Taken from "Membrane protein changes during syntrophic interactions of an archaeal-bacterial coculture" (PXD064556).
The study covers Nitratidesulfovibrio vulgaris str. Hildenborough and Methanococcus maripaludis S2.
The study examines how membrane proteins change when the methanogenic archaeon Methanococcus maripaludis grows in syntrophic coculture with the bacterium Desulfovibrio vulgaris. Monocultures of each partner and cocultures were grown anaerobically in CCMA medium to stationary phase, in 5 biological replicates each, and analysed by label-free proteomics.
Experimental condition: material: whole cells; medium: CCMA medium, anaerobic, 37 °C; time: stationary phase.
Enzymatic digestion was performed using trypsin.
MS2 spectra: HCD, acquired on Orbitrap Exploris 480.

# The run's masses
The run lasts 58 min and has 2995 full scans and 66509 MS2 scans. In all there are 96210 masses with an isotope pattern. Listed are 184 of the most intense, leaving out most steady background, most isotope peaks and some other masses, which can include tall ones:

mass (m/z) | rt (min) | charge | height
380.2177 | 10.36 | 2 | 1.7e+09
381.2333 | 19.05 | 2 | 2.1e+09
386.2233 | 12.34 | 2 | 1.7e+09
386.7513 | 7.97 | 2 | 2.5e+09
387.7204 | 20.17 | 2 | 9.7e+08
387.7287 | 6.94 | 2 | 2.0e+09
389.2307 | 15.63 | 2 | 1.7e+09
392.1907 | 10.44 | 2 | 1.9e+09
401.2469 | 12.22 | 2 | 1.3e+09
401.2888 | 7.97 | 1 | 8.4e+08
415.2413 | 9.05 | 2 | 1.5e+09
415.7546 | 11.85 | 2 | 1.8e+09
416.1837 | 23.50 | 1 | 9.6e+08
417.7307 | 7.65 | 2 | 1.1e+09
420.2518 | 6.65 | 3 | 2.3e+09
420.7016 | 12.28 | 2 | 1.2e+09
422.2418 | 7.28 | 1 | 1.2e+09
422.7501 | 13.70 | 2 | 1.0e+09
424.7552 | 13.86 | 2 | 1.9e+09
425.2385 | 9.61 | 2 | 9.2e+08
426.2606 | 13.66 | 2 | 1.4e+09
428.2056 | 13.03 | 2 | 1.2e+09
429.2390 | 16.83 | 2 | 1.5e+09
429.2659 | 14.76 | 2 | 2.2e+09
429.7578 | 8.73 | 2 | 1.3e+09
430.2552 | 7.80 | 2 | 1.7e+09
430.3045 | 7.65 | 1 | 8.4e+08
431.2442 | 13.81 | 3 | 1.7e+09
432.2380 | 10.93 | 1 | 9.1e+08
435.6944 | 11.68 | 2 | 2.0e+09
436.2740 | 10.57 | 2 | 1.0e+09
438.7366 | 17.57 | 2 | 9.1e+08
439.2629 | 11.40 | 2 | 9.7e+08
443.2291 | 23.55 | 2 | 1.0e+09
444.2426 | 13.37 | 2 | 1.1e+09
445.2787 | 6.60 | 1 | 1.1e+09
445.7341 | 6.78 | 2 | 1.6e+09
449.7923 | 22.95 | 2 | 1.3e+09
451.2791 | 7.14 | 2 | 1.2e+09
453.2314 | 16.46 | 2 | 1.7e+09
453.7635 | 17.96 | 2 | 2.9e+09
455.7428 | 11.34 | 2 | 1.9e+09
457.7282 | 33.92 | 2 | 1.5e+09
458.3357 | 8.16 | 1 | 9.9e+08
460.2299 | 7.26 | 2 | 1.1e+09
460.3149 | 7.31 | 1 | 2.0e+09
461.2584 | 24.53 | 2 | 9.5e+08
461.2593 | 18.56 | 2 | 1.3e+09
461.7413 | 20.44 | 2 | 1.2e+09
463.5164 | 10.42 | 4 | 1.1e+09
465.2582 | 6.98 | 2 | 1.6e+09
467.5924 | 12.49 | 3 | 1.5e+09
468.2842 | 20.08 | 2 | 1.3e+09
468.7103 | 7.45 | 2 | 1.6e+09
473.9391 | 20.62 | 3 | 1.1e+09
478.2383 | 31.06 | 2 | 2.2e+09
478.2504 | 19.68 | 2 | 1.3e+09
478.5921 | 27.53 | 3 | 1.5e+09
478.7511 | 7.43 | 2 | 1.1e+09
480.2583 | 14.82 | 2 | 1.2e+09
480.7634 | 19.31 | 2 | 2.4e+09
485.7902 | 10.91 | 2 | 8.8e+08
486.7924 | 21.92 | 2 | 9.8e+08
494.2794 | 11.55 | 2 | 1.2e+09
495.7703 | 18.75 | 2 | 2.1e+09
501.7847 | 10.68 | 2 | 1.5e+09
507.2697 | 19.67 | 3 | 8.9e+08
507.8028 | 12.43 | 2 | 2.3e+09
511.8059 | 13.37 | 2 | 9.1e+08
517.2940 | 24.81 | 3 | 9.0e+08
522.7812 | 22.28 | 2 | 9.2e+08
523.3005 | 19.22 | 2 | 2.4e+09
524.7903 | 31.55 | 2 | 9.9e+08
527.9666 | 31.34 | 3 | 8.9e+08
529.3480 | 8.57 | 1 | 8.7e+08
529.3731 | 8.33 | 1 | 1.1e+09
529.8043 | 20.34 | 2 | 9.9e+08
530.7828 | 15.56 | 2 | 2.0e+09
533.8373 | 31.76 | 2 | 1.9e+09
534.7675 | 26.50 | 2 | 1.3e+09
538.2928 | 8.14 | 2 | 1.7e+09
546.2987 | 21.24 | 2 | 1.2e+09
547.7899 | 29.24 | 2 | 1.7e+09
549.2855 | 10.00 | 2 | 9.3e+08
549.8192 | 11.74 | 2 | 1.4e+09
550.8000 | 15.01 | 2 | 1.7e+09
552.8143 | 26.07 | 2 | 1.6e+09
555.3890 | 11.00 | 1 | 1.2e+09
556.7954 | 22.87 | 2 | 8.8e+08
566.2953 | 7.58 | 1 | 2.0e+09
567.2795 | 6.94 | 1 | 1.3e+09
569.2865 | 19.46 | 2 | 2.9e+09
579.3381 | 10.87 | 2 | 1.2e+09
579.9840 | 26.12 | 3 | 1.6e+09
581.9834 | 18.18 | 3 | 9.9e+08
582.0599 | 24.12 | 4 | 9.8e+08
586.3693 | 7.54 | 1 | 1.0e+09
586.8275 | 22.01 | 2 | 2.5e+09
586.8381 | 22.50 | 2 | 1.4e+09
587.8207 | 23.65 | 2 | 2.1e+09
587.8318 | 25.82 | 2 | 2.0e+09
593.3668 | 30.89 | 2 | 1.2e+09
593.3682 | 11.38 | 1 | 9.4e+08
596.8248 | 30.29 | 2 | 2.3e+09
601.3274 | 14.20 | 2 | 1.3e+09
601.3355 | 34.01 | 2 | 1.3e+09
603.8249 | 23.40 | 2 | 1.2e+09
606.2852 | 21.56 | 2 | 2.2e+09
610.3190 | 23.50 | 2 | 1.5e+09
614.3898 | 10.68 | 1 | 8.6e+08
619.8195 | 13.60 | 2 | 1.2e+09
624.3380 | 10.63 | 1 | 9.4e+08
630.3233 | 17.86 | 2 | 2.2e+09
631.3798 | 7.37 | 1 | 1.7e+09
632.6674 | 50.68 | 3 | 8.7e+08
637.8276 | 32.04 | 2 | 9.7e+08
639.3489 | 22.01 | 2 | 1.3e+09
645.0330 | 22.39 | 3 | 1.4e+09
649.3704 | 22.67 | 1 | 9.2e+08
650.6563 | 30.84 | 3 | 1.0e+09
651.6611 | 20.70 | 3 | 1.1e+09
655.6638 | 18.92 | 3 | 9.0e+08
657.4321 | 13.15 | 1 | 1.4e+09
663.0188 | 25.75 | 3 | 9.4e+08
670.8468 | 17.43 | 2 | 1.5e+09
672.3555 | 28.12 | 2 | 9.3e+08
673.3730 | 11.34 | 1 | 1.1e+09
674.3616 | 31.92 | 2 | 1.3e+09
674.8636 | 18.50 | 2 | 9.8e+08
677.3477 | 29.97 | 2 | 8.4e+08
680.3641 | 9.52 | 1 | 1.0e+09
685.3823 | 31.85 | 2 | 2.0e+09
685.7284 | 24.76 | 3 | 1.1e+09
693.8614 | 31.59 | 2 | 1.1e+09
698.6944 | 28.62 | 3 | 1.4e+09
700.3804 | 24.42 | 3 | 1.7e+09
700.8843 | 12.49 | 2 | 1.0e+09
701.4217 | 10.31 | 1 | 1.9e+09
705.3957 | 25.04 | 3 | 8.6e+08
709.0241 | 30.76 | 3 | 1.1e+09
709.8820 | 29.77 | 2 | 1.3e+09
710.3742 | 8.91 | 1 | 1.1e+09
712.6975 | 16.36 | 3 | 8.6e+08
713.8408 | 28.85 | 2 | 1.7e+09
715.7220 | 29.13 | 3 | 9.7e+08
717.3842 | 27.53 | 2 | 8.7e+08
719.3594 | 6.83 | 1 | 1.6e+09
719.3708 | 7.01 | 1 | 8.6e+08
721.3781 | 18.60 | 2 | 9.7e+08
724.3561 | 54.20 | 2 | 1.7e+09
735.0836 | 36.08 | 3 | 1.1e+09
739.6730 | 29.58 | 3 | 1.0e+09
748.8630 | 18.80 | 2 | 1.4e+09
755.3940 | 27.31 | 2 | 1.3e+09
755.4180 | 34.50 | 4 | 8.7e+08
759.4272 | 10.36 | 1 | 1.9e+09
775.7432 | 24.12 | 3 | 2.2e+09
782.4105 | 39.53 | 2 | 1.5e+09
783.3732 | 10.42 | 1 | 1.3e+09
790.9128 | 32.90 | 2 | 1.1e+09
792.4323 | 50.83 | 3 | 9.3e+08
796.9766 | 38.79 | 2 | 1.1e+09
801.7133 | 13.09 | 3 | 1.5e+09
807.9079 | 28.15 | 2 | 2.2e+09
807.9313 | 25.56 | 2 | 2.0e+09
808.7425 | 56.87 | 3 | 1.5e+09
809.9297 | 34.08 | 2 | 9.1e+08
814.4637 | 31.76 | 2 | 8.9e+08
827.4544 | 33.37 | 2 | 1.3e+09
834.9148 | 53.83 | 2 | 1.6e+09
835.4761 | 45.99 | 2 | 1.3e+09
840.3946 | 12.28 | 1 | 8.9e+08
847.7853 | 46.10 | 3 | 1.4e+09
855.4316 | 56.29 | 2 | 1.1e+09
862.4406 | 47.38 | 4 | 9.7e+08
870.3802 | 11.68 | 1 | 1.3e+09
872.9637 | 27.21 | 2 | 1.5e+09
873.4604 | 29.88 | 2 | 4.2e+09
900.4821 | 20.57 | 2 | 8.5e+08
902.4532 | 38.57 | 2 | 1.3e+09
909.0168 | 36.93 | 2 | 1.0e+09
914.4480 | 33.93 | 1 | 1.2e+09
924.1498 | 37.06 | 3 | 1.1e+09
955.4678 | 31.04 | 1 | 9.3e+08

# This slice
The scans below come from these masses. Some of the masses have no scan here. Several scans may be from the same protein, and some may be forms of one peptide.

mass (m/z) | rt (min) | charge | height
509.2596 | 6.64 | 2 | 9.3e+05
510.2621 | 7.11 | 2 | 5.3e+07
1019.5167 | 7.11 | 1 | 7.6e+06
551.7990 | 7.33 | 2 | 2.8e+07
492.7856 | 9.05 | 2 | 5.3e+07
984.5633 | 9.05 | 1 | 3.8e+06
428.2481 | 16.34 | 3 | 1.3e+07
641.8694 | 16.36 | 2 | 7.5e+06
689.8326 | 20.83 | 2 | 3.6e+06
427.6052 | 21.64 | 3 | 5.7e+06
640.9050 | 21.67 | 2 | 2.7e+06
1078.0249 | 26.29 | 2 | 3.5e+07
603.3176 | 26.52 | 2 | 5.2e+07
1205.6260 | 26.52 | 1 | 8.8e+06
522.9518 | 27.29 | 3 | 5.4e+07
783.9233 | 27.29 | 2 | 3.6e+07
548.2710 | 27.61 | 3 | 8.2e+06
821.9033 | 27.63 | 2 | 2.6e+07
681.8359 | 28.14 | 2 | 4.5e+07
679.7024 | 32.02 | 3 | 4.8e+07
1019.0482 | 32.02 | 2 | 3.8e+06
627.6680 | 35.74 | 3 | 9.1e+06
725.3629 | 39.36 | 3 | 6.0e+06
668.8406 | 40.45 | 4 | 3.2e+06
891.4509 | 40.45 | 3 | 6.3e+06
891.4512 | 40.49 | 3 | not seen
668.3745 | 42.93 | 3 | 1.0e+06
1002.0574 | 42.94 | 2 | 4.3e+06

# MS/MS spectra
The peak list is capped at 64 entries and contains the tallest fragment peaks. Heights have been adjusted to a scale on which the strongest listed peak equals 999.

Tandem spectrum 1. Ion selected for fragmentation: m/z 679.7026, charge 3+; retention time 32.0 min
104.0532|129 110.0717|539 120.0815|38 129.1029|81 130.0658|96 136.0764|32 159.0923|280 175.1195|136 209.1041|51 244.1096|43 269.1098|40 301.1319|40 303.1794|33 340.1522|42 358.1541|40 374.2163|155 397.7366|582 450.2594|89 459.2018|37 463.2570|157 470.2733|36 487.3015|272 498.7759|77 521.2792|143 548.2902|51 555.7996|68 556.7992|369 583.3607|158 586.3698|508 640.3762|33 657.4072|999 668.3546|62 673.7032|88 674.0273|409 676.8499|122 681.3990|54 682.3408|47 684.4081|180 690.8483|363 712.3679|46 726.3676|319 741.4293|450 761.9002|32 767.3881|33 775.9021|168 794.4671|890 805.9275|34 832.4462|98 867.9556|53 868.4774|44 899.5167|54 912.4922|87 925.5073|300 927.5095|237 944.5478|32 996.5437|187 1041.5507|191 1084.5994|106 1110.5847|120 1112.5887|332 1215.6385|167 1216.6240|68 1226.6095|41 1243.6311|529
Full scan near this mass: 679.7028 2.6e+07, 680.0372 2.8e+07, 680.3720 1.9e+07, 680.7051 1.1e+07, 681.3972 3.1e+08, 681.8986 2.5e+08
Proposed peptide: RIEALTGWNAMHAVLAQR, 0.99
Peaks accounted for:
104.05 → imm(M)
110.07 → imm(H)
159.09 → imm(W)
175.12 → y1
209.10 → HA internal
244.11 → GW internal
269.11 → MH internal
301.13 → WN internal
303.18 → y2
358.15 → GWN internal
374.22 → y3
397.74 → y7++
459.20 → TGWN internal
463.26 → y8++
470.27 → b4
487.30 → y4
498.78 → y9++
521.28 → b9++
548.29 → b10-NH3++
555.80 → y10++
556.80 → b10++
583.36 → b5
586.37 → y5
640.38 → y6-NH3
657.41 → y6
673.70 → p-H2O+++
674.03 → p-NH3+++
682.34 → b12-NH3++
684.41 → b6
690.85 → b12++
726.37 → b13++
741.43 → b7
767.39 → b14-NH3++
775.90 → b14++
794.47 → y7
832.45 → b15++
867.96 → b16++
899.52 → a8
925.51 → y8
927.51 → b8
996.54 → y9
1041.55 → b9
1084.60 → a10
1110.58 → y10
1112.59 → b10
1215.64 → a11
1226.61 → b11-NH3
1243.63 → b11

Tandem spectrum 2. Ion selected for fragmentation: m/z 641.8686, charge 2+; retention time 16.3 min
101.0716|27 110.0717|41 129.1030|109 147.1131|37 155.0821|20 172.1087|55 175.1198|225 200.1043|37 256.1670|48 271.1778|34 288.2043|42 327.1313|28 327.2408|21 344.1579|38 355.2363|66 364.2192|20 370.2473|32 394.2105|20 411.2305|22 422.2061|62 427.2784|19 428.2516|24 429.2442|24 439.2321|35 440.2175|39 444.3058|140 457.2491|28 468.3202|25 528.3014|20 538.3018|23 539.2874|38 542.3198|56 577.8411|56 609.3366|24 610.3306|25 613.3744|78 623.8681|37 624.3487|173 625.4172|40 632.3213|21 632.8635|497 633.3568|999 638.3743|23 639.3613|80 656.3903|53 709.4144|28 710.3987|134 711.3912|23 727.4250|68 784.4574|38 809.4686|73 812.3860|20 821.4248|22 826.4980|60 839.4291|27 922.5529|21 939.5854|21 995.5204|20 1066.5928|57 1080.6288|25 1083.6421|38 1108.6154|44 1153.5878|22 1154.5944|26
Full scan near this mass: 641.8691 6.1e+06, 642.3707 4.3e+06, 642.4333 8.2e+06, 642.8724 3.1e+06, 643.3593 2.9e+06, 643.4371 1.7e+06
Proposed peptide: QAGSLVAPDRLR, 0.99
Peaks accounted for:
101.07 → a1
172.11 → a2
175.12 → y1
200.10 → b2
271.18 → y2-NH3
288.20 → y2
327.13 → b4-NH3
344.16 → b4
364.22 → y6++
427.28 → y3-NH3
439.23 → b5-H2O
440.22 → b5-NH3
444.31 → y3
457.25 → b5
538.30 → b6-H2O
539.29 → b6-NH3
542.32 → y10++
577.84 → y11++
609.34 → b7-H2O
610.33 → b7-NH3
632.86 → p-H2O++
633.36 → p-NH3++
638.37 → y5-H2O
639.36 → y5-NH3
656.39 → y5
709.41 → y6-H2O
710.40 → y6-NH3
727.43 → y6
809.47 → y7-NH3
821.42 → b9-H2O
826.50 → y7
839.43 → b9
922.55 → y8-NH3
939.59 → y8
995.52 → b10
1080.63 → a11
1083.64 → y10
1108.62 → b11

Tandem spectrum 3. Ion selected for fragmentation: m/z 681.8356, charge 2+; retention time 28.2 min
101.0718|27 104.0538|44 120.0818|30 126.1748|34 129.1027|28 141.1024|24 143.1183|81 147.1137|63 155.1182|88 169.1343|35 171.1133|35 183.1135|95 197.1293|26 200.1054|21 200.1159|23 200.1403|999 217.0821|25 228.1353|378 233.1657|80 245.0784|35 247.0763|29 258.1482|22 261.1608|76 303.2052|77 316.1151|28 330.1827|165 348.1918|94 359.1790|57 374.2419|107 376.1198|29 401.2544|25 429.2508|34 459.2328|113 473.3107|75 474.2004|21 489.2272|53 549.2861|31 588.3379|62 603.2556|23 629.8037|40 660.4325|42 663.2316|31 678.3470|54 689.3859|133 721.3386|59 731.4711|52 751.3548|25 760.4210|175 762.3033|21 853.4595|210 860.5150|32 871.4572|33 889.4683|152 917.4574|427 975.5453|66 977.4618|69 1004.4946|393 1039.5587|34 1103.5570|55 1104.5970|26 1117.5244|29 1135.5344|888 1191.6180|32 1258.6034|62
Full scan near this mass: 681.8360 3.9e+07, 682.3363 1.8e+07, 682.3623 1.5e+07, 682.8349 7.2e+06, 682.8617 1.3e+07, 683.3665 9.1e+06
Proposed peptide: NIMDEATDVAGVK, 0.99
Peaks accounted for:
104.05 → imm(M)
129.10 → y1-H2O
147.11 → y1
200.14 → a2
217.08 → TD internal
228.14 → b2
245.08 → DE internal
247.08 → MD internal
303.21 → y3
316.12 → DEA internal
359.18 → b3
374.24 → y4
376.12 → MDE internal
473.31 → y5
474.20 → b4
588.34 → y6
689.39 → y7
760.42 → y8
871.46 → y9-H2O
889.47 → y9
1004.49 → y10
1117.52 → y11-H2O
1135.53 → y11
Probable co-eluting peptide: GLSEDEASSLIIK [z=2] - b2 171.11, b3 258.15, y6 660.43, y7 731.47, y8 860.52, y9 975.55, y11 1191.62

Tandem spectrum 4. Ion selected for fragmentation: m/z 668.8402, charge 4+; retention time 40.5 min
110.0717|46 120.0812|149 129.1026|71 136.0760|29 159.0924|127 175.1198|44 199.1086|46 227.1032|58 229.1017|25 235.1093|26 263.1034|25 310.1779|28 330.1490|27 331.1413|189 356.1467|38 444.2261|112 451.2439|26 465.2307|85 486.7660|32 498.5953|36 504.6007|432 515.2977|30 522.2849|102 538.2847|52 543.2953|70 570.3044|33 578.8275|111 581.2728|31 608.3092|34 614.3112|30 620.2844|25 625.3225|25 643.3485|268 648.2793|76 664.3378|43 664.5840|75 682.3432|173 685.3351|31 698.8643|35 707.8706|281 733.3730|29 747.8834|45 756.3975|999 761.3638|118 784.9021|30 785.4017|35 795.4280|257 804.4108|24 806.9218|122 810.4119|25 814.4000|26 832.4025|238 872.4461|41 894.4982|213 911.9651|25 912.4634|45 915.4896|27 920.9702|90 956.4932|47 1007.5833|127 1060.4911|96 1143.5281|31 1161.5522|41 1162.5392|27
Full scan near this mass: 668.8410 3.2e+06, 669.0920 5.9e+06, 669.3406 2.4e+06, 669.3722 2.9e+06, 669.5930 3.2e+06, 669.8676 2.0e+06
Proposed peptide: FDFTHIAPMTPEELAAVEREVNR, 0.99
Peaks accounted for:
110.07 → imm(H)
120.08 → imm(F)
175.12 → y1
199.11 → TP internal
227.10 → PE internal
229.10 → PM internal
235.11 → a2
263.10 → b2
330.15 → PMT internal
356.15 → PEE internal
451.24 → y7++
465.23 → b8++
486.77 → y8++
504.60 → y13+++
522.28 → y9++
538.28 → y14+++
578.83 → y10++
581.27 → b10++
614.31 → y16+++
620.28 → a5
643.35 → y11++
648.28 → b5
664.34 → p-H2O++++
664.58 → p-NH3++++
698.86 → y12-H2O++
707.87 → y12++
733.37 → a6
747.88 → y13-NH3++
756.40 → y13++
761.36 → b6
804.41 → a7
806.92 → y14++
832.40 → b7
872.45 → y15++
911.97 → y16-H2O++
912.46 → y16-NH3++
920.97 → y16++
956.49 → y17++
1060.49 → b9
1143.53 → b10-H2O
1161.55 → b10
Probable co-eluting peptide: SGWLVIGSLDYK [z=2] - y2 310.18, b3 331.14, b4 444.23, b5 543.30, y5 625.32, y6 682.34, y7 795.43, y8 894.50, y9 1007.58

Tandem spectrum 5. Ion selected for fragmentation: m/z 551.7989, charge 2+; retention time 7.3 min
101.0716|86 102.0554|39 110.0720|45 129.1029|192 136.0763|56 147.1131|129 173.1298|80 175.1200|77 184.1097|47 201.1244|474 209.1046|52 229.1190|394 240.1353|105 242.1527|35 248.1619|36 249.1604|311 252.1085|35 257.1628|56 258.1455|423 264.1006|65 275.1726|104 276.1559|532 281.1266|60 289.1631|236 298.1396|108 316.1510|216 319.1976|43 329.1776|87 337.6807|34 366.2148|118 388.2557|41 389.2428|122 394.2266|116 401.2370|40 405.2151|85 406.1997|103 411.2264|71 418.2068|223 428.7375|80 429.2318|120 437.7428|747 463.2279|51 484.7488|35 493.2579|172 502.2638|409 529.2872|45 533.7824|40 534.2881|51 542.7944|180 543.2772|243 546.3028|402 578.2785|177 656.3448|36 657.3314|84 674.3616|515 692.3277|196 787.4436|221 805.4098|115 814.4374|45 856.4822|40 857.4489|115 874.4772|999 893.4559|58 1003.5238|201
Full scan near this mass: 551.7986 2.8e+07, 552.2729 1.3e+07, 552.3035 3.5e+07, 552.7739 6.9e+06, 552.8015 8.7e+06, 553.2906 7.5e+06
Proposed peptide: VESLQKENR, 0.99
Peaks accounted for:
101.07 → imm(Q)
102.06 → imm(E)
175.12 → y1
201.12 → a2
229.12 → b2
240.14 → KE-H2O internal
242.15 → LQ internal
257.16 → QK internal
258.15 → KE internal
289.16 → y2
298.14 → b3-H2O
316.15 → b3
337.68 → y5++
394.23 → y6++
411.23 → b4-H2O
418.21 → y3
428.74 → y7-H2O++
429.23 → b4
437.74 → y7++
493.26 → y8-H2O++
502.26 → y8++
542.79 → p-H2O++
546.30 → y4
656.34 → y5-H2O
657.33 → y5-NH3
674.36 → y5
787.44 → y6
814.44 → b7
857.45 → y7-NH3
874.48 → y7
1003.52 → y8

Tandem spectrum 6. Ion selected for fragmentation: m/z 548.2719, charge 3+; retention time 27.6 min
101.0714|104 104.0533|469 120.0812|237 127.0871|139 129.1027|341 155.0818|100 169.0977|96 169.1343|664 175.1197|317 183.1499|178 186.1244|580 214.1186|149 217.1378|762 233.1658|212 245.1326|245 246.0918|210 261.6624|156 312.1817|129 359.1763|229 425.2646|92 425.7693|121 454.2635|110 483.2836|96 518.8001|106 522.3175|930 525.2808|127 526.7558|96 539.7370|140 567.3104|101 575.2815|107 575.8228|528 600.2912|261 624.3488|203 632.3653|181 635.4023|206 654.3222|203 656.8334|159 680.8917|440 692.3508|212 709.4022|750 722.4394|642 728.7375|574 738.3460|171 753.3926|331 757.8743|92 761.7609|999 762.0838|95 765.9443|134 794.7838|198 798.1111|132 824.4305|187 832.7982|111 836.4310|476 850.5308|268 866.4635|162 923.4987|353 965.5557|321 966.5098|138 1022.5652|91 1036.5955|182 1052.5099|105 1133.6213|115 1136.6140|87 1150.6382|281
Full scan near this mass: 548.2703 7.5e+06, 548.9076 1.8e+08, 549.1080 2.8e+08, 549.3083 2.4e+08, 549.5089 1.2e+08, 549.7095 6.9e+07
Proposed peptide: GAMALFGEKYGDEVR, 0.90
Peaks accounted for:
101.07 → a2
104.05 → imm(M)
120.08 → imm(F)
175.12 → y1
526.76 → y9++
575.28 → y5
600.29 → y10++
656.83 → y11++
692.35 → y12++
738.35 → y6
757.87 → y13++
1052.51 → y9
Probable co-eluting peptide: IMNVVGRPVDELGPINADKSLPIHR [z=5] - b2 245.13, y2 312.18, b3 359.18, y3 425.26, y4 522.32, y5 635.40, y6 722.44, y7 850.53, y8 965.56, y9 1036.60, y10 1150.64

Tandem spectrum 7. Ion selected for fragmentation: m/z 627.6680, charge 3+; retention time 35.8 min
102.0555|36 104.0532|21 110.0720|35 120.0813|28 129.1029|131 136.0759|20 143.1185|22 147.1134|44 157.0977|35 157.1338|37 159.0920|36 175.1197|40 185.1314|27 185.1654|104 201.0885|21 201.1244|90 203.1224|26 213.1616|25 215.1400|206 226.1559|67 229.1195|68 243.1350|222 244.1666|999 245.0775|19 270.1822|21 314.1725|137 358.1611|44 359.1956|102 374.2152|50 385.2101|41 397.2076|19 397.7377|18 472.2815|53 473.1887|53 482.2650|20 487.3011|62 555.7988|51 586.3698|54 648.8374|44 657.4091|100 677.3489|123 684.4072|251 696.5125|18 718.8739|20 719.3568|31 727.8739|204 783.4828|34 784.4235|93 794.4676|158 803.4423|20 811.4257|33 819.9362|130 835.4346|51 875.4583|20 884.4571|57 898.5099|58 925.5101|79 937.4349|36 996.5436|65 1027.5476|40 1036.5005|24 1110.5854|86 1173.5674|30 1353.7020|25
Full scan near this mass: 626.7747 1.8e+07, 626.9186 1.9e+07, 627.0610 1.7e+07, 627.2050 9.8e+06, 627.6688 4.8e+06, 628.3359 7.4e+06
Against scan 1, this peptide measures about 156.10 Da lighter. The peaks in common include that scan's y5, y6, y7, y7++, y8, y9, y10 and y10++. Shifted by that mass: that scan's b4 to 314.17 (b3 here).
Proposed peptide: IEALTGWNAMHAVLAQR, 0.99
Peaks accounted for:
102.06 → imm(E)
104.05 → imm(M)
110.07 → imm(H)
157.13 → AL-CO internal
159.09 → imm(W)
175.12 → y1
185.13 → AL internal
185.17 → VL-CO internal
201.09 → EA internal
213.16 → VL internal
215.14 → a2
243.14 → b2
314.17 → b3
374.22 → y3
397.74 → y7++
487.30 → y4
555.80 → y10++
586.37 → y5
648.84 → y11++
657.41 → y6
677.35 → y12++
718.87 → y13-H2O++
719.36 → y13-NH3++
727.87 → y13++
784.42 → y14++
794.47 → y7
811.43 → y15-NH3++
819.94 → y15++
875.46 → y16-H2O++
884.46 → y16++
925.51 → y8
996.54 → y9
1110.59 → y10
1353.70 → y12
Probable co-eluting peptide: DLEDVPADLLR [z=2] - b2 229.12, b3 358.16, b4 473.19, y6 684.41, y8 898.51, y9 1027.55

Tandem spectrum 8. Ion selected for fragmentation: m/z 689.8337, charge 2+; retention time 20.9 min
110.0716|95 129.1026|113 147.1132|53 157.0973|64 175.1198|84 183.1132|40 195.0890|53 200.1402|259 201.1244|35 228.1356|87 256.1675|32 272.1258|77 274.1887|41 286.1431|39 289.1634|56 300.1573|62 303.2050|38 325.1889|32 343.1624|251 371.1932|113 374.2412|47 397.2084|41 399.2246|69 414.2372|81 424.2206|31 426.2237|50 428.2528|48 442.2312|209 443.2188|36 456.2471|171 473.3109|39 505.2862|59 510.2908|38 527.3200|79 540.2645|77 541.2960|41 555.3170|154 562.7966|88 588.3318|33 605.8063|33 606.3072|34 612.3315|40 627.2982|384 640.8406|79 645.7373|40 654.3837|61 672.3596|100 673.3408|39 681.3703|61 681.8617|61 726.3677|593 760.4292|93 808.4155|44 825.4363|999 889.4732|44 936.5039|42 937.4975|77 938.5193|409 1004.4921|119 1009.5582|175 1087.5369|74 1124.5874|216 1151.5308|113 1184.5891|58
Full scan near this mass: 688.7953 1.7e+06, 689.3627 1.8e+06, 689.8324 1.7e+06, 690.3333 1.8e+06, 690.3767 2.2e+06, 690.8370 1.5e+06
Compared with scan 3, the neutral mass is about 16.00 Da heavier. The peaks in common include scan 3's y1, y3, y4, y5, y6, y8, y9 and y10. Shifted by that mass: that scan's y11 to 1151.53.
Proposed peptide: NIM[Oxidation]DEATDVAGVK, 0.90
Peaks accounted for:
129.10 → y1-H2O
147.11 → y1
200.14 → a2
228.14 → b2
303.21 → y3
374.24 → y4
473.31 → y5
588.33 → y6
672.36 → y7-NH3
760.43 → y8
889.47 → y9
1004.49 → y10
1087.54 → y11-CH4SO
1151.53 → y11

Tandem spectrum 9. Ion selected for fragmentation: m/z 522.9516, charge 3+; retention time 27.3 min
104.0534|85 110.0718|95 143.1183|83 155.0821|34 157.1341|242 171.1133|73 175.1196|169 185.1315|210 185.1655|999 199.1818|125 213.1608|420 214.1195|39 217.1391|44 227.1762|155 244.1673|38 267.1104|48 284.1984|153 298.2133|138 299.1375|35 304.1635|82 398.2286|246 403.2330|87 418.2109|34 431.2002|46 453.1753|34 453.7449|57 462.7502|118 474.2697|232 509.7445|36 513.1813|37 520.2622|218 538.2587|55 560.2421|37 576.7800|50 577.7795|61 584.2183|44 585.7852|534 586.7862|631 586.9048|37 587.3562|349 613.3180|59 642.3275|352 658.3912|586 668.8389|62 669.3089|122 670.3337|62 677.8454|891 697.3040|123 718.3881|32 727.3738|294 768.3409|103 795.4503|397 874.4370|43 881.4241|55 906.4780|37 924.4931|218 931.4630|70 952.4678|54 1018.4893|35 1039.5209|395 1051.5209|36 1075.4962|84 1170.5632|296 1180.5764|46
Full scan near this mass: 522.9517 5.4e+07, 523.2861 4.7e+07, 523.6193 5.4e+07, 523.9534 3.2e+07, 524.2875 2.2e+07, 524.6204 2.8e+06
Proposed peptide: IVALMDEHALAVER, 0.99
Peaks accounted for:
104.05 → imm(M)
110.07 → imm(H)
143.12 → VA-CO internal
171.11 → VA internal
175.12 → y1
185.17 → a2
213.16 → b2
267.11 → EH internal
284.20 → b3
304.16 → y2
398.23 → y7++
403.23 → y3
431.20 → ALMD internal
453.18 → DEHA internal
453.74 → y8-H2O++
462.75 → y8++
474.27 → y4
513.18 → MDEH internal
520.26 → y9++
576.78 → y10-H2O++
585.79 → y10++
587.36 → y5
642.33 → y11++
658.39 → y6
668.84 → y12-H2O++
677.85 → y12++
727.37 → y13++
795.45 → y7
906.48 → y8-H2O
924.49 → y8
1039.52 → y9
1170.56 → y10

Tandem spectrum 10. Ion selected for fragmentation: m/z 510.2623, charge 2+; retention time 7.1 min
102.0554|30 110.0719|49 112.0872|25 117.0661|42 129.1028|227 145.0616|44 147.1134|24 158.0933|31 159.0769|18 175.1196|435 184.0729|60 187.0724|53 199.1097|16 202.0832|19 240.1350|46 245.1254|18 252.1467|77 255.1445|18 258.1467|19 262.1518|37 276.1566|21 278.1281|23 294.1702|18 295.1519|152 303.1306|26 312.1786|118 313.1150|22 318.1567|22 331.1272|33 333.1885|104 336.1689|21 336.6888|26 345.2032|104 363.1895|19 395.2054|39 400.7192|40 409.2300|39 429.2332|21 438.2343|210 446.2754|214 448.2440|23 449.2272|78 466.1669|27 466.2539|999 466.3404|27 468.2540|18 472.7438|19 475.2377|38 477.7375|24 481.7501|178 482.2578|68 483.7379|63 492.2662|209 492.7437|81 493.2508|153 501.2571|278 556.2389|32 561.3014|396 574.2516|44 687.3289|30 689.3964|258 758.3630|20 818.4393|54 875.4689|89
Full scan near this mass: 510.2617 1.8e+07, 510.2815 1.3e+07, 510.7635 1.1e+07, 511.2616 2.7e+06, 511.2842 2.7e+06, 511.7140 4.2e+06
Proposed peptide: GSGEKDIASR, 0.99
Peaks accounted for:
102.06 → imm(E)
112.09 → imm(R-NH3)
117.07 → a2
145.06 → b2
158.09 → y1-NH3
159.08 → AS internal
175.12 → y1
184.07 → b3-H2O
187.07 → GE internal
202.08 → b3
240.14 → EK-H2O internal
245.13 → y2-NH3
258.15 → EK internal
262.15 → y2
303.13 → a4
313.12 → b4-H2O
331.13 → b4
333.19 → y3
336.69 → y6-NH3++
345.20 → y6++
400.72 → y7-H2O++
429.23 → y8-H2O++
438.23 → y8++
446.28 → y4
472.74 → y9-H2O++
481.75 → y9++
501.26 → p-H2O++
556.24 → b6-H2O
561.30 → y5
574.25 → b6
687.33 → b7
689.40 → y6
758.36 → b8
818.44 → y7
875.47 → y8

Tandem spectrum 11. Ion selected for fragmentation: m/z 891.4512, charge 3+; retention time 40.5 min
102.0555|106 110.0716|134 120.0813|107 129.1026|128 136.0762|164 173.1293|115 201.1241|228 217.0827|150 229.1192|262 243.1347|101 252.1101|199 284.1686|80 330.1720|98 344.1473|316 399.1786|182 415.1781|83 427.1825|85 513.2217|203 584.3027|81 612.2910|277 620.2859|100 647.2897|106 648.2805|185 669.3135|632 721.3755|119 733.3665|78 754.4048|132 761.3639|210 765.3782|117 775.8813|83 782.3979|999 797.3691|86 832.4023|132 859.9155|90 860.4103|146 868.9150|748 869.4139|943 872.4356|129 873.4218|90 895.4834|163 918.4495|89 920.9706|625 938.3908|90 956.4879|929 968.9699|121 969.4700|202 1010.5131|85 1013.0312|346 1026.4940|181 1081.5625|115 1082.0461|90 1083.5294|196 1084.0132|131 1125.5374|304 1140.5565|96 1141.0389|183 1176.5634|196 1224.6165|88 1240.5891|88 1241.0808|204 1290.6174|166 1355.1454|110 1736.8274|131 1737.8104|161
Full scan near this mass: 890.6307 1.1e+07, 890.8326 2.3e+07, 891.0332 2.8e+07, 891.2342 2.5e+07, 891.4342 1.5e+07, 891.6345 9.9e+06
The same neutral mass as scan 4, in a different charge state and at about the same time. Recurring here: that scan's b5, b6, b7, y15++, y16++ and y17++.
Proposed peptide: FDFTHIAPMTPEELAAVEREVNR, 0.60
Peaks accounted for:
102.06 → imm(E)
110.07 → imm(H)
120.08 → imm(F)
620.29 → a5
648.28 → b5
733.37 → a6
761.36 → b6
832.40 → b7
872.44 → y15++
920.97 → y16++
956.49 → y17++
1013.03 → y18++
1081.56 → y19++
1240.59 → b11-H2O

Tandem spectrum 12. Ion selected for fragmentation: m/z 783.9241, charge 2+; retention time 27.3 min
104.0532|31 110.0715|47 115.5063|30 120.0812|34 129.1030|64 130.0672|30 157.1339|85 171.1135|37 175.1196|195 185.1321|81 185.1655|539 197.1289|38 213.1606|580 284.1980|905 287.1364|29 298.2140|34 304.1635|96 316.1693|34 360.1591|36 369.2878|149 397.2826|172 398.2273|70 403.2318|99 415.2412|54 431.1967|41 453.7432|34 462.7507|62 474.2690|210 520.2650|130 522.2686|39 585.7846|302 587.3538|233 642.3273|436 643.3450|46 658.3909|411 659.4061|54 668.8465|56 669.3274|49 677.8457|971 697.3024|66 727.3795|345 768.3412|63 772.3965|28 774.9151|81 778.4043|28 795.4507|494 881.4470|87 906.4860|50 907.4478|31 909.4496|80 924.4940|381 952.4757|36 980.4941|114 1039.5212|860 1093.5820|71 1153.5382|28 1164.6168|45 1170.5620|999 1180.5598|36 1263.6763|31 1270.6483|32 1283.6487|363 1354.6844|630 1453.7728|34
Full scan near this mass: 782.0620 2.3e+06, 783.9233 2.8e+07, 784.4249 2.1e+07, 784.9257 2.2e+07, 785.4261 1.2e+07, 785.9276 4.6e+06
The same neutral mass as scan 9, at another charge and at about the same time. The peaks in common include scan 9's y8++, y9, y9++, y10, y10++, y11++, y12++ and y13++.
Proposed peptide: IVALMDEHALAVER, 0.99
Peaks accounted for:
104.05 → imm(M)
110.07 → imm(H)
171.11 → VA internal
175.12 → y1
185.17 → a2
213.16 → b2
284.20 → b3
287.14 → y2-NH3
304.16 → y2
316.17 → ALM internal
360.16 → LMD internal
369.29 → a4
397.28 → b4
398.23 → y7++
403.23 → y3
415.24 → VALM internal
431.20 → ALMD internal
453.74 → y8-H2O++
462.75 → y8++
474.27 → y4
520.27 → y9++
585.78 → y10++
587.35 → y5
642.33 → y11++
643.35 → b6
658.39 → y6
668.85 → y12-H2O++
669.33 → y12-NH3++
677.85 → y12++
727.38 → y13++
772.40 → b7
774.92 → p-H2O++
795.45 → y7
906.49 → y8-H2O
909.45 → b8
924.49 → y8
980.49 → b9
1039.52 → y9
1093.58 → b10
1153.54 → y10-NH3
1164.62 → b11
1170.56 → y10
1263.68 → b12
1283.65 → y11
1354.68 → y12

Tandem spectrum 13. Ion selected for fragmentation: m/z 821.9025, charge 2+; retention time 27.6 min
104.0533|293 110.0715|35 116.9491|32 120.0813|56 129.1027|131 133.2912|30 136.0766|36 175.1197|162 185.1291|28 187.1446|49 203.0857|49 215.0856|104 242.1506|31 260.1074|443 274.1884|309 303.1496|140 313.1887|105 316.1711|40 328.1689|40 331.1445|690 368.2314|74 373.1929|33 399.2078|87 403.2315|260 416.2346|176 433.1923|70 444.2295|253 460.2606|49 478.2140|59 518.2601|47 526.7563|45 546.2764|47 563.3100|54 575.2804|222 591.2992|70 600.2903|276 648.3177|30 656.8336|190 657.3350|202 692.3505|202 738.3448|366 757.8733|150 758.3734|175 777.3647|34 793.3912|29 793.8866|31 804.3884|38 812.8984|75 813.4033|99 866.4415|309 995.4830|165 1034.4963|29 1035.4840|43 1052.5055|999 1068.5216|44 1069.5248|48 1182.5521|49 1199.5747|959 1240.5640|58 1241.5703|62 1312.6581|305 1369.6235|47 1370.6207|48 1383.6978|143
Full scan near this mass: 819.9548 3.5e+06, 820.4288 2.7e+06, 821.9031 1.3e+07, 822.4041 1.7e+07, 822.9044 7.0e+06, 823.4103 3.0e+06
The same neutral mass as scan 6, at another charge and at about the same time. Shared peaks include scan 6's y5, y6, y9, y9++, y10++, y11++, y12++ and y13++.
Proposed peptide: GAMALFGEKYGDEVR, 0.99
Peaks accounted for:
104.05 → imm(M)
120.08 → imm(F)
136.08 → imm(Y)
175.12 → y1
185.13 → AL internal
203.09 → AM internal
260.11 → b3
274.19 → y2
303.15 → a4
316.17 → MAL internal
331.14 → b4
403.23 → y3
416.23 → a5
444.23 → b5
518.26 → y4
526.76 → y9++
575.28 → y5
591.30 → b6
600.29 → y10++
648.32 → b7
656.83 → y11++
657.34 → y11++ iso1
692.35 → y12++
738.34 → y6
757.87 → y13++
758.37 → y13++ iso1
777.36 → b8
793.39 → y14++
793.89 → y14++ iso1
812.90 → p-H2O++
813.40 → p-H2O++ iso1
866.44 → y7
995.48 → y8
1034.50 → y9-H2O
1035.48 → y9-NH3
1052.51 → y9
1068.52 → b10
1069.52 → b10 iso1
1182.55 → y10-NH3
1199.57 → y10
1240.56 → b12
1241.57 → b12 iso1
1312.66 → y11
1369.62 → b13
1370.62 → b13 iso1
1383.70 → y12

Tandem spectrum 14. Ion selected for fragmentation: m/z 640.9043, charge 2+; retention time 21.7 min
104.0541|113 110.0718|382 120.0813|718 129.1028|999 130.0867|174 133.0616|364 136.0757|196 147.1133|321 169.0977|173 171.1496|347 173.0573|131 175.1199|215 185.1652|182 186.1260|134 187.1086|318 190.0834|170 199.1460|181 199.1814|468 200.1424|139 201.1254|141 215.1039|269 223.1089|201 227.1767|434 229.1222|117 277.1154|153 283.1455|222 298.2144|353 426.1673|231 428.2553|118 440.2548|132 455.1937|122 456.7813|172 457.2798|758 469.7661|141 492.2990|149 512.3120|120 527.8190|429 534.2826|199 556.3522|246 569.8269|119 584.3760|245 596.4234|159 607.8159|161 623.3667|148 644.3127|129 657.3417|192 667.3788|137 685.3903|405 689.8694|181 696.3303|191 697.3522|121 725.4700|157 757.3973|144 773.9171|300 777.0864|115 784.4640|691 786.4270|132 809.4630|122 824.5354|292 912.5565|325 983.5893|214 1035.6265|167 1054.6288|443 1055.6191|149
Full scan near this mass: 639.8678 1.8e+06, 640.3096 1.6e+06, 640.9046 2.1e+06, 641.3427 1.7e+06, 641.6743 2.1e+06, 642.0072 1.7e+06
Proposed peptide: LLAAKVEVPNVK, 0.99
Peaks accounted for:
129.10 → y1-H2O
130.09 → y1-NH3
147.11 → y1
199.18 → a2
200.14 → AK internal
227.18 → b2
298.21 → b3
428.26 → AKVE internal
440.25 → y4-NH3
456.78 → y8++
457.28 → y4
492.30 → y9++
527.82 → y10++
556.35 → y5
596.42 → b6
667.38 → y6-H2O
685.39 → y6
725.47 → b7
784.46 → y7
824.54 → b8
912.56 → y8
983.59 → y9
1035.63 → b10
1054.63 → y10

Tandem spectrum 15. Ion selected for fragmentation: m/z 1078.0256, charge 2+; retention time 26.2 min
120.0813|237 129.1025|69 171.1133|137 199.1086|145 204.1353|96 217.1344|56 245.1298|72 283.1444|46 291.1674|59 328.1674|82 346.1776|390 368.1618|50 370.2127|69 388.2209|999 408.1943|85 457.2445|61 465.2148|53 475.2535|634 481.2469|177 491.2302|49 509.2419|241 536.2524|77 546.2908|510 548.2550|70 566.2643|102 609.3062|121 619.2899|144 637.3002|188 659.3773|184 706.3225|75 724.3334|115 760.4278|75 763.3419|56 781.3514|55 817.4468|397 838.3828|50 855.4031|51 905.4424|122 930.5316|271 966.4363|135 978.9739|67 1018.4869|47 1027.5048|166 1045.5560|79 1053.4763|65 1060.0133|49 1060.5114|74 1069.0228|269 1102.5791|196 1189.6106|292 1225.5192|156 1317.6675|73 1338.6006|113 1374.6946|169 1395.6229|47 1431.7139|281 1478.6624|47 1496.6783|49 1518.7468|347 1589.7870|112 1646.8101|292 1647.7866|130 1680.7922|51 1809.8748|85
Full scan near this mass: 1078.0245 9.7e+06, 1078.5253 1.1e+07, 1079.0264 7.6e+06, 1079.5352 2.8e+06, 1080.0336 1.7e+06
Proposed peptide: TPFYGASGGQSGDIGTIASPSGK, 0.99
Peaks accounted for:
120.08 → imm(F)
129.10 → y1-H2O
171.11 → a2
199.11 → b2
204.14 → y2
217.13 → PF-CO internal
245.13 → PF internal
291.17 → y3
328.17 → b3-H2O
346.18 → b3
368.16 → FYG internal
370.21 → y4-H2O
388.22 → y4
408.19 → PFY internal
457.24 → y5-H2O
465.21 → PFYG internal
475.25 → y5
481.25 → a4
491.23 → b4-H2O
509.24 → b4
536.25 → PFYGA internal
546.29 → y6
548.26 → b5-H2O
566.26 → b5
609.31 → a6
619.29 → b6-H2O
637.30 → b6
659.38 → y7
706.32 → b7-H2O
724.33 → b7
760.43 → y8
763.34 → b8-H2O
781.35 → b8
817.45 → y9
838.38 → b9
905.44 → y20++
930.53 → y10
966.44 → b10
978.97 → y21++
1018.49 → y22-H2O++
1027.50 → y22++
1045.56 → y11
1053.48 → b11
1069.02 → p-H2O++
1102.58 → y12
1189.61 → y13
1225.52 → b13
1317.67 → y14
1338.60 → b14
1374.69 → y15
1395.62 → b15
1431.71 → y16
1478.66 → b16-H2O
1496.68 → b16
1518.75 → y17
1589.79 → y18
1646.81 → y19
1680.79 → b18
1809.87 → y20

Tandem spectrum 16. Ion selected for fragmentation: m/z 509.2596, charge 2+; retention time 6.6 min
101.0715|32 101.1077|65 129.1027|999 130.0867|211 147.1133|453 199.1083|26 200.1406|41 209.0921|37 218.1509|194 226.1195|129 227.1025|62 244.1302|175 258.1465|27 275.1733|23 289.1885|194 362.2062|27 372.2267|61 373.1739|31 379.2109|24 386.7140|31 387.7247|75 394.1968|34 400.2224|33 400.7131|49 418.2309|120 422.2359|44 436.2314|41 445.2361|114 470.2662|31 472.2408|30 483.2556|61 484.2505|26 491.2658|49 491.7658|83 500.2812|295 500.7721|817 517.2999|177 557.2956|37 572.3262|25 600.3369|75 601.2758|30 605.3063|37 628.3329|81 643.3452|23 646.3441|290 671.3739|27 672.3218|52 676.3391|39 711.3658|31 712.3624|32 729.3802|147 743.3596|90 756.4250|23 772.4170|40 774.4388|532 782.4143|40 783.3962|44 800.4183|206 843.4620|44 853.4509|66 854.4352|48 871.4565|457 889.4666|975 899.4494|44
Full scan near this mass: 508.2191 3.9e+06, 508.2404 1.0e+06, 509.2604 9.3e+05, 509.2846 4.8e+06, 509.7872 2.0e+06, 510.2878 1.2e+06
Proposed peptide: AAAQATSGQGR, 0.35
Peaks accounted for:
101.07 → imm(Q)
605.31 → y6
676.34 → y7

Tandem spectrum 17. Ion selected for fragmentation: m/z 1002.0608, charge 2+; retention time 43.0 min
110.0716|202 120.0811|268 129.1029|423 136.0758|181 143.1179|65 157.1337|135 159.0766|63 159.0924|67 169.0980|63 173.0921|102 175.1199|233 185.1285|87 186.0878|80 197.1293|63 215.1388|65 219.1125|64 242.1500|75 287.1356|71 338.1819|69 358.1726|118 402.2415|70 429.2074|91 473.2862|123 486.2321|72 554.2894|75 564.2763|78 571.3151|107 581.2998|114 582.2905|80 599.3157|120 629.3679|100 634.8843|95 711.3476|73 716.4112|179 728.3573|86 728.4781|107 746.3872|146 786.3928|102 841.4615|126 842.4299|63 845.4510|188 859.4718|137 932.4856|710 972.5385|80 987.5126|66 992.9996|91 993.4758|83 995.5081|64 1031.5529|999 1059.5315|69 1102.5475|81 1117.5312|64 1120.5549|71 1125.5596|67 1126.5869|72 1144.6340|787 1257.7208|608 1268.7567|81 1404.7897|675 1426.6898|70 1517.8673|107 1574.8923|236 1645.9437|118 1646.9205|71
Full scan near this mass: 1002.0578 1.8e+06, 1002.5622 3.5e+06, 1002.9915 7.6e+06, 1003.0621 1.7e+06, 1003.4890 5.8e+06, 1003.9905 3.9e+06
Proposed peptide: ATGQAGLFLIVSESGVAAGVR, 0.99
Peaks accounted for:
120.08 → imm(F)
159.08 → TG internal
173.09 → b2
175.12 → y1
186.09 → GQ internal
242.15 → AGL internal
287.14 → TGQ internal
358.17 → b4
402.24 → y4
429.21 → b5
473.29 → y5
486.23 → b6
581.30 → b7-H2O
582.29 → b7-NH3
599.32 → b7
629.37 → y7
716.41 → y8
746.39 → b8
841.46 → b9-H2O
845.45 → y9
859.47 → b9
932.49 → y10
1031.55 → y11
1144.63 → y12
1257.72 → y13
1404.79 → y14
1517.87 → y15
1574.89 → y16
1645.94 → y17

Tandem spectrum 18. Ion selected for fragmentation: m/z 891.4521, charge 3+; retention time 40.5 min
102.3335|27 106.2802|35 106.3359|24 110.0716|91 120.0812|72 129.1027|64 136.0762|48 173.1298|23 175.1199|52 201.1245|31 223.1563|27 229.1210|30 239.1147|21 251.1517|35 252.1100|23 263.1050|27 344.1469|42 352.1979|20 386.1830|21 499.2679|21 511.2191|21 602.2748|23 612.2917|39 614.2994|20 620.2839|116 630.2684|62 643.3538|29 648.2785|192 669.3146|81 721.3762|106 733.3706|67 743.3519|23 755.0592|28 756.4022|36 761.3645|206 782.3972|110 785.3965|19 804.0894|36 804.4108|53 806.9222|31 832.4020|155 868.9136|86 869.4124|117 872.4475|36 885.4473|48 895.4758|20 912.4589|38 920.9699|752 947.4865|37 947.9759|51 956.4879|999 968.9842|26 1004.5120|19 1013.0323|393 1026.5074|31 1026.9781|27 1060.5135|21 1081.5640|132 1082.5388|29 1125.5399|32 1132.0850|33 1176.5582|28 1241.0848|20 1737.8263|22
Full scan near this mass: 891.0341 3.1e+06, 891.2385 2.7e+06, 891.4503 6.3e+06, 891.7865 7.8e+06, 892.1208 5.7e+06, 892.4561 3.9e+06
The same neutral mass as scan 4, in a different charge state and at about the same time. Recurring here: scan 4's b7, y1, y11++, y13++, y14++, y15++, y16++ and y17++.
Proposed peptide: FDFTHIAPMTPEELAAVEREVNR, 0.99
Peaks accounted for:
110.07 → imm(H)
120.08 → imm(F)
175.12 → y1
201.12 → VE-CO internal
223.16 → HI-CO internal
229.12 → VE internal
239.11 → TH internal
251.15 → HI internal
263.11 → b2
352.20 → THI internal
386.18 → FTH internal
499.27 → y4-H2O
511.22 → b4
620.28 → a5
630.27 → b5-H2O
643.35 → y11++
648.28 → b5
733.37 → a6
743.35 → b6-H2O
755.06 → y20+++
756.40 → y13++
761.36 → b6
785.40 → y6-NH3
804.41 → a7
806.92 → y14++
832.40 → b7
872.45 → y15++
885.45 → p-H2O+++
912.46 → y16-NH3++
920.97 → y16++
947.49 → y17-H2O++
947.98 → y17-NH3++
956.49 → y17++
1004.51 → y18-NH3++
1013.03 → y18++
1081.56 → y19++
1132.09 → y20++
1241.08 → b22-NH3++

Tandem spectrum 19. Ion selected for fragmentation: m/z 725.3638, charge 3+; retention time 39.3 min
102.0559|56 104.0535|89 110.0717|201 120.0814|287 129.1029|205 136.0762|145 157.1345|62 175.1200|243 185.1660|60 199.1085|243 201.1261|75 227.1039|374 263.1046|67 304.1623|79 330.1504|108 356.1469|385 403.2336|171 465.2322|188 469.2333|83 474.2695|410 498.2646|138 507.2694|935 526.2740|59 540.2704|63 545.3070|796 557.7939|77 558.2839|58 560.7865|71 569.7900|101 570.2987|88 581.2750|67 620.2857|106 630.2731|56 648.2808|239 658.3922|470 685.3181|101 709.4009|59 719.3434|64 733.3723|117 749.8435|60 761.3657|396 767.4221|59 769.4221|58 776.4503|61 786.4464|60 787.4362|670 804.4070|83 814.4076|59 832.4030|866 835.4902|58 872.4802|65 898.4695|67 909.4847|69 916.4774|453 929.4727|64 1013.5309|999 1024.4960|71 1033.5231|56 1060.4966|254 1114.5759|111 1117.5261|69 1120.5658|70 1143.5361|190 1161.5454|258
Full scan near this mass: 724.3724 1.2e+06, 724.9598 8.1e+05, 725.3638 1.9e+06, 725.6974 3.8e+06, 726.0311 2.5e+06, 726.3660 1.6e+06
Against scan 4, this peptide measures about 498.26 Da lighter. Recurring here: that scan's b5, b6, b7, b8++, b9, b10, b10++ and y1. Shifted by that mass, divided by the ion's charge: scan 4's y13++ to 507.27 (y9++ here), y14++ to 557.79 (y10++ here).
Proposed peptide: FDFTHIAPMTPEELAAVER, 0.99
Peaks accounted for:
102.06 → imm(E)
104.05 → imm(M)
110.07 → imm(H)
120.08 → imm(F)
175.12 → y1
199.11 → TP internal
227.10 → PE internal
263.10 → b2
304.16 → y2
330.15 → PMT internal
356.15 → PEE internal
403.23 → y3
465.23 → b8++
469.23 → PEEL internal
474.27 → y4
498.26 → y9-H2O++
507.27 → y9++
540.27 → PEELA internal
545.31 → y5
557.79 → y10++
581.28 → b10++
620.29 → a5
630.27 → b5-H2O
648.28 → b5
658.39 → y6
685.32 → b12-H2O++
733.37 → a6
749.84 → b13-H2O++
761.37 → b6
769.42 → y7-H2O
787.44 → y7
804.41 → a7
832.40 → b7
898.47 → y8-H2O
916.48 → y8
1013.53 → y9
1060.50 → b9
1114.58 → y10
1143.54 → b10-H2O
1161.55 → b10

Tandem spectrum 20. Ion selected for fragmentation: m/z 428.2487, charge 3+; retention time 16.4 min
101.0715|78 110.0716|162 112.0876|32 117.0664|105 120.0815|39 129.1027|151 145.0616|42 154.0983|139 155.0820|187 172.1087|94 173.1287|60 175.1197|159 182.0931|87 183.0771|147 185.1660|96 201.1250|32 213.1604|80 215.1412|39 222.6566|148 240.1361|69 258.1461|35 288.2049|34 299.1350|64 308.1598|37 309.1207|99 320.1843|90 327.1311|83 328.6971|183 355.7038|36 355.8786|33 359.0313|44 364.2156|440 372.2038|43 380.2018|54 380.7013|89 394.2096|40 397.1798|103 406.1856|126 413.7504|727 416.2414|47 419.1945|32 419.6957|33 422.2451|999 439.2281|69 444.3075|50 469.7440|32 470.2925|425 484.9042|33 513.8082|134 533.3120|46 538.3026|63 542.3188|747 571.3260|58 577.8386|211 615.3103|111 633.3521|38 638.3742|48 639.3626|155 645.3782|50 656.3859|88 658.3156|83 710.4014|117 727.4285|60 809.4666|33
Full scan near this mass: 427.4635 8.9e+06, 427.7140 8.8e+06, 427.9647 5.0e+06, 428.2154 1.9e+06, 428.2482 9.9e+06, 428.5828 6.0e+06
Same neutral mass as scan 2, in a different charge state and at about the same time. Recurring here: scan 2's y1, y2, y3, y5, y6, y6++, y10++ and y11++.
Proposed peptide: QAGSLVAPDRLR, 0.99
Peaks accounted for:
101.07 → a1
112.09 → imm(R-NH3)
117.07 → GS-CO internal
145.06 → GS internal
172.11 → a2
173.13 → SL-CO internal
175.12 → y1
182.09 → b2-H2O
183.08 → b2-NH3
185.17 → LV-CO internal
201.13 → SL internal
213.16 → LV internal
222.66 → y3++
240.14 → GSL-H2O internal
258.15 → GSL internal
288.20 → y2
320.18 → y5-NH3++
327.13 → b4-NH3
328.70 → y5++
355.70 → y6-NH3++
364.22 → y6++
413.75 → y7++
422.25 → p-H2O+++
439.23 → b5-H2O
444.31 → y3
470.29 → y8++
513.81 → y9++
533.31 → y10-H2O++
538.30 → b6-H2O
542.32 → y10++
577.84 → y11++
638.37 → y5-H2O
639.36 → y5-NH3
656.39 → y5
710.40 → y6-NH3
727.43 → y6
809.47 → y7-NH3

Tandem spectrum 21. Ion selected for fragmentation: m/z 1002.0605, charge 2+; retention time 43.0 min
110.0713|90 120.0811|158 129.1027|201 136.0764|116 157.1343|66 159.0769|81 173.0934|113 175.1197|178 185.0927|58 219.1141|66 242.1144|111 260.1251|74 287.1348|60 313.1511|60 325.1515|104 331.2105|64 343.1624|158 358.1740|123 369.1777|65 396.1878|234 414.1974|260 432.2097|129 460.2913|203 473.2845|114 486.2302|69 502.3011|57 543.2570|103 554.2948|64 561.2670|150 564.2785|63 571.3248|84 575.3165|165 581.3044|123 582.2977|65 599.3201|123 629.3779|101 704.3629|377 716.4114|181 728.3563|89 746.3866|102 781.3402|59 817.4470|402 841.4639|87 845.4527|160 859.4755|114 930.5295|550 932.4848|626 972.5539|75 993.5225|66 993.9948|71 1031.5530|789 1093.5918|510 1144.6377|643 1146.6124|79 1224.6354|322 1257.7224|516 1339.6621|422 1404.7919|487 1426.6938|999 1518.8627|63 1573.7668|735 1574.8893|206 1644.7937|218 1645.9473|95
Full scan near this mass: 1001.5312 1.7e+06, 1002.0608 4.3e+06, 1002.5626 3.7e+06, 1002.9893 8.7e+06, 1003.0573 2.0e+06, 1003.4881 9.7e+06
The same precursor as scan 17 and at about the same time. Shared peaks include that scan's y9, y10, y11, y12, y13, y14, y16 and y17.
Proposed peptide: ATGQAGLFLIVSESGVAAGVR, 0.99
Peaks accounted for:
120.08 → imm(F)
173.09 → b2
175.12 → y1
287.13 → TGQ internal
331.21 → y3
358.17 → b4
473.28 → y5
486.23 → b6
571.32 → a7
581.30 → b7-H2O
582.30 → b7-NH3
599.32 → b7
629.38 → y7
716.41 → y8
746.39 → b8
841.46 → b9-H2O
845.45 → y9
859.48 → b9
932.48 → y10
972.55 → b10
1031.55 → y11
1144.64 → y12
1257.72 → y13
1404.79 → y14
1574.89 → y16
1645.95 → y17
Probable co-eluting peptide: TGTTAFSDMYLIEDATLR [z=2] - b2 159.08, b3 260.13, b5 432.21, y4 460.29, y5 575.32, y6 704.36, b8 781.34, y7 817.45, y8 930.53, y9 1093.59, y10 1224.64, y11 1339.66, y12 1426.69, y13 1573.77, y14 1644.79

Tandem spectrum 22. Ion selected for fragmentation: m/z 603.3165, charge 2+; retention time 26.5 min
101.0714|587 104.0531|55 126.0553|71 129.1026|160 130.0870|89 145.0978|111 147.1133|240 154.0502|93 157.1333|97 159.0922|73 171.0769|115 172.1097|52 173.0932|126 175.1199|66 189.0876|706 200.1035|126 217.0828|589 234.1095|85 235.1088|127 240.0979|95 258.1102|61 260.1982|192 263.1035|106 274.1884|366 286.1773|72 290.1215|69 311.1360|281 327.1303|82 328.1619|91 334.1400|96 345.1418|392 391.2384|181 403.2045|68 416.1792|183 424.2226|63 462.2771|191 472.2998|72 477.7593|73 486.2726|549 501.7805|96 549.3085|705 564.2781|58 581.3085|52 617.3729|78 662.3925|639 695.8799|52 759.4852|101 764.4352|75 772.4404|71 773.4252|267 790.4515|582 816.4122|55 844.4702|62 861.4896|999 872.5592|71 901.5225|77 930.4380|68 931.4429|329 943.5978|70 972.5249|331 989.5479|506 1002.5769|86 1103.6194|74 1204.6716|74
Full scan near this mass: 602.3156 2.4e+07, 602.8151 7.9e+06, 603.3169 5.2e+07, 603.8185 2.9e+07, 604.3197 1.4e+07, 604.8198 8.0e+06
Proposed peptide: SEQAQLSAMLK, 0.99
Peaks accounted for:
101.07 → imm(Q)
104.05 → imm(M)
129.10 → y1-H2O
130.09 → y1-NH3
147.11 → y1
172.11 → QA-CO internal
189.09 → a2
200.10 → QA internal
217.08 → b2
240.10 → EQ-H2O internal
258.11 → EQ internal
260.20 → y2
327.13 → b3-H2O
328.16 → QAQ internal
345.14 → b3
391.24 → y3
403.20 → LSAM internal
416.18 → b4
462.28 → y4
486.27 → y9-H2O++
549.31 → y5
662.39 → y6
772.44 → y7-H2O
773.43 → y7-NH3
790.45 → y7
844.47 → y8-NH3
861.49 → y8
972.52 → y9-NH3
989.55 → y9
Probable co-eluting peptide: TAIMWTTTGNLTNVRK [z=3] - b2 173.09, b3 286.18, y5 617.37, y8 901.52, y9 1002.58, y10 1103.62, y11 1204.67

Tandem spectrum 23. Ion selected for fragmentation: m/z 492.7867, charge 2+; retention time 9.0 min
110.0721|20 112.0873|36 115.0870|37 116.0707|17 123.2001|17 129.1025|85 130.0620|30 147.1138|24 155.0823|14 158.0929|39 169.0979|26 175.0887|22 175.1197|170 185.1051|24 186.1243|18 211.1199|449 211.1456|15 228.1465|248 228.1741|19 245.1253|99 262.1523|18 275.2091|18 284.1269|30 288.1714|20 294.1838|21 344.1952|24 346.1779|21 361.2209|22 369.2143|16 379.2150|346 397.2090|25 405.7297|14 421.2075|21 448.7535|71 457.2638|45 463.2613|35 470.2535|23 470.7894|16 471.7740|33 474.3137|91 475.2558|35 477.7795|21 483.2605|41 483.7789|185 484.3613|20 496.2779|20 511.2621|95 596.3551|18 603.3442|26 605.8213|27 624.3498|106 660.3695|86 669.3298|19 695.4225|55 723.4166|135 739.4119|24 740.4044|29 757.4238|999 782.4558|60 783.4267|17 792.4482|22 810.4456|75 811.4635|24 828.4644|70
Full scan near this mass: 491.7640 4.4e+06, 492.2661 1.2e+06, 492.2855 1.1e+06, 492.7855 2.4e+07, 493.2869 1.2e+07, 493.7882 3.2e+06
Proposed peptide: ARPGEIVSR, 0.99
Peaks accounted for:
112.09 → imm(R-NH3)
155.08 → PG internal
158.09 → y1-NH3
175.12 → y1
211.12 → b2-NH3
228.15 → b2
245.13 → y2-NH3
262.15 → y2
284.13 → PGE internal
344.20 → y3-NH3
361.22 → y3
379.22 → y7++
397.21 → PGEI internal
405.73 → b8++
448.75 → y8-NH3++
457.26 → y8++
483.78 → p-H2O++
496.28 → PGEIV internal
511.26 → b5
596.36 → a6
603.34 → y5
624.35 → b6
660.37 → y6
695.42 → a7
723.42 → b7
739.41 → y7-H2O
757.42 → y7
782.46 → a8
810.45 → b8

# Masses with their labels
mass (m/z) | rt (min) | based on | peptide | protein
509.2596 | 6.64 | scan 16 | AAAQATSGQGR (only a guess) | alaS, if the peptide is right
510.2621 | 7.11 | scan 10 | GSGEKDIASR | alaS
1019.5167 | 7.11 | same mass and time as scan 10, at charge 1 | GSGEKDIASR | alaS
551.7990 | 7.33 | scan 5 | VESLQKENR | alaS
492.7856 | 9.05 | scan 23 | ARPGEIVSR | alaS
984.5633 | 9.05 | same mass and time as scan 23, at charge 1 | ARPGEIVSR | alaS
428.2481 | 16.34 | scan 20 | QAGSLVAPDRLR | alaS
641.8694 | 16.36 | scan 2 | QAGSLVAPDRLR | alaS
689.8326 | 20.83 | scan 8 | NIM[Oxidation]DEATDVAGVK | alaS
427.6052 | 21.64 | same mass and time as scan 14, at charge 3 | LLAAKVEVPNVK | alaS
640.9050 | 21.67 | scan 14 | LLAAKVEVPNVK | alaS
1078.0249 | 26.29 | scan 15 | TPFYGASGGQSGDIGTIASPSGK | alaS
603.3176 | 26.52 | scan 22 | SEQAQLSAMLK | alaS
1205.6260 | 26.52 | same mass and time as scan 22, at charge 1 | SEQAQLSAMLK | alaS
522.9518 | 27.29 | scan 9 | IVALMDEHALAVER | alaS
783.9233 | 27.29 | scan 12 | IVALMDEHALAVER | alaS
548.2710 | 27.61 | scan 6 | GAMALFGEKYGDEVR | alaS
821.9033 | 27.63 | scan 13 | GAMALFGEKYGDEVR | alaS
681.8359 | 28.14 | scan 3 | NIMDEATDVAGVK | alaS
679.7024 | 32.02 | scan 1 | RIEALTGWNAMHAVLAQR | alaS
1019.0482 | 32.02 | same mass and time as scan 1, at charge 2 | RIEALTGWNAMHAVLAQR | alaS
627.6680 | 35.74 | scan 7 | IEALTGWNAMHAVLAQR | alaS
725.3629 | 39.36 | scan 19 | FDFTHIAPMTPEELAAVER | alaS
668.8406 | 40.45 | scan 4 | FDFTHIAPMTPEELAAVEREVNR | alaS
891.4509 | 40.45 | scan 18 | FDFTHIAPMTPEELAAVEREVNR | alaS
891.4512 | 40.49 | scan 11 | FDFTHIAPMTPEELAAVEREVNR (uncertain) | alaS, if the peptide is right
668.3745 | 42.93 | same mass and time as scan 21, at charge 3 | ATGQAGLFLIVSESGVAAGVR | alaS
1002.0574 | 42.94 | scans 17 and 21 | ATGQAGLFLIVSESGVAAGVR | alaS

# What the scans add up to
- Scans 1, 2, 3, 4, 5, 6, 7, 8, 9, 10, 12, 13, 14, 15, 17, 18, 19, 20, 21, 22 and 23: 15 peptides of Alanine--tRNA ligase (alaS, P61700, Nitratidesulfovibrio vulgaris). These scans cover residues 440-449, 474-487, 501-523, 590-624, 646-660, 679-746 and 766-790 of its 879 residues. Scans 11 and 16 may belong here too.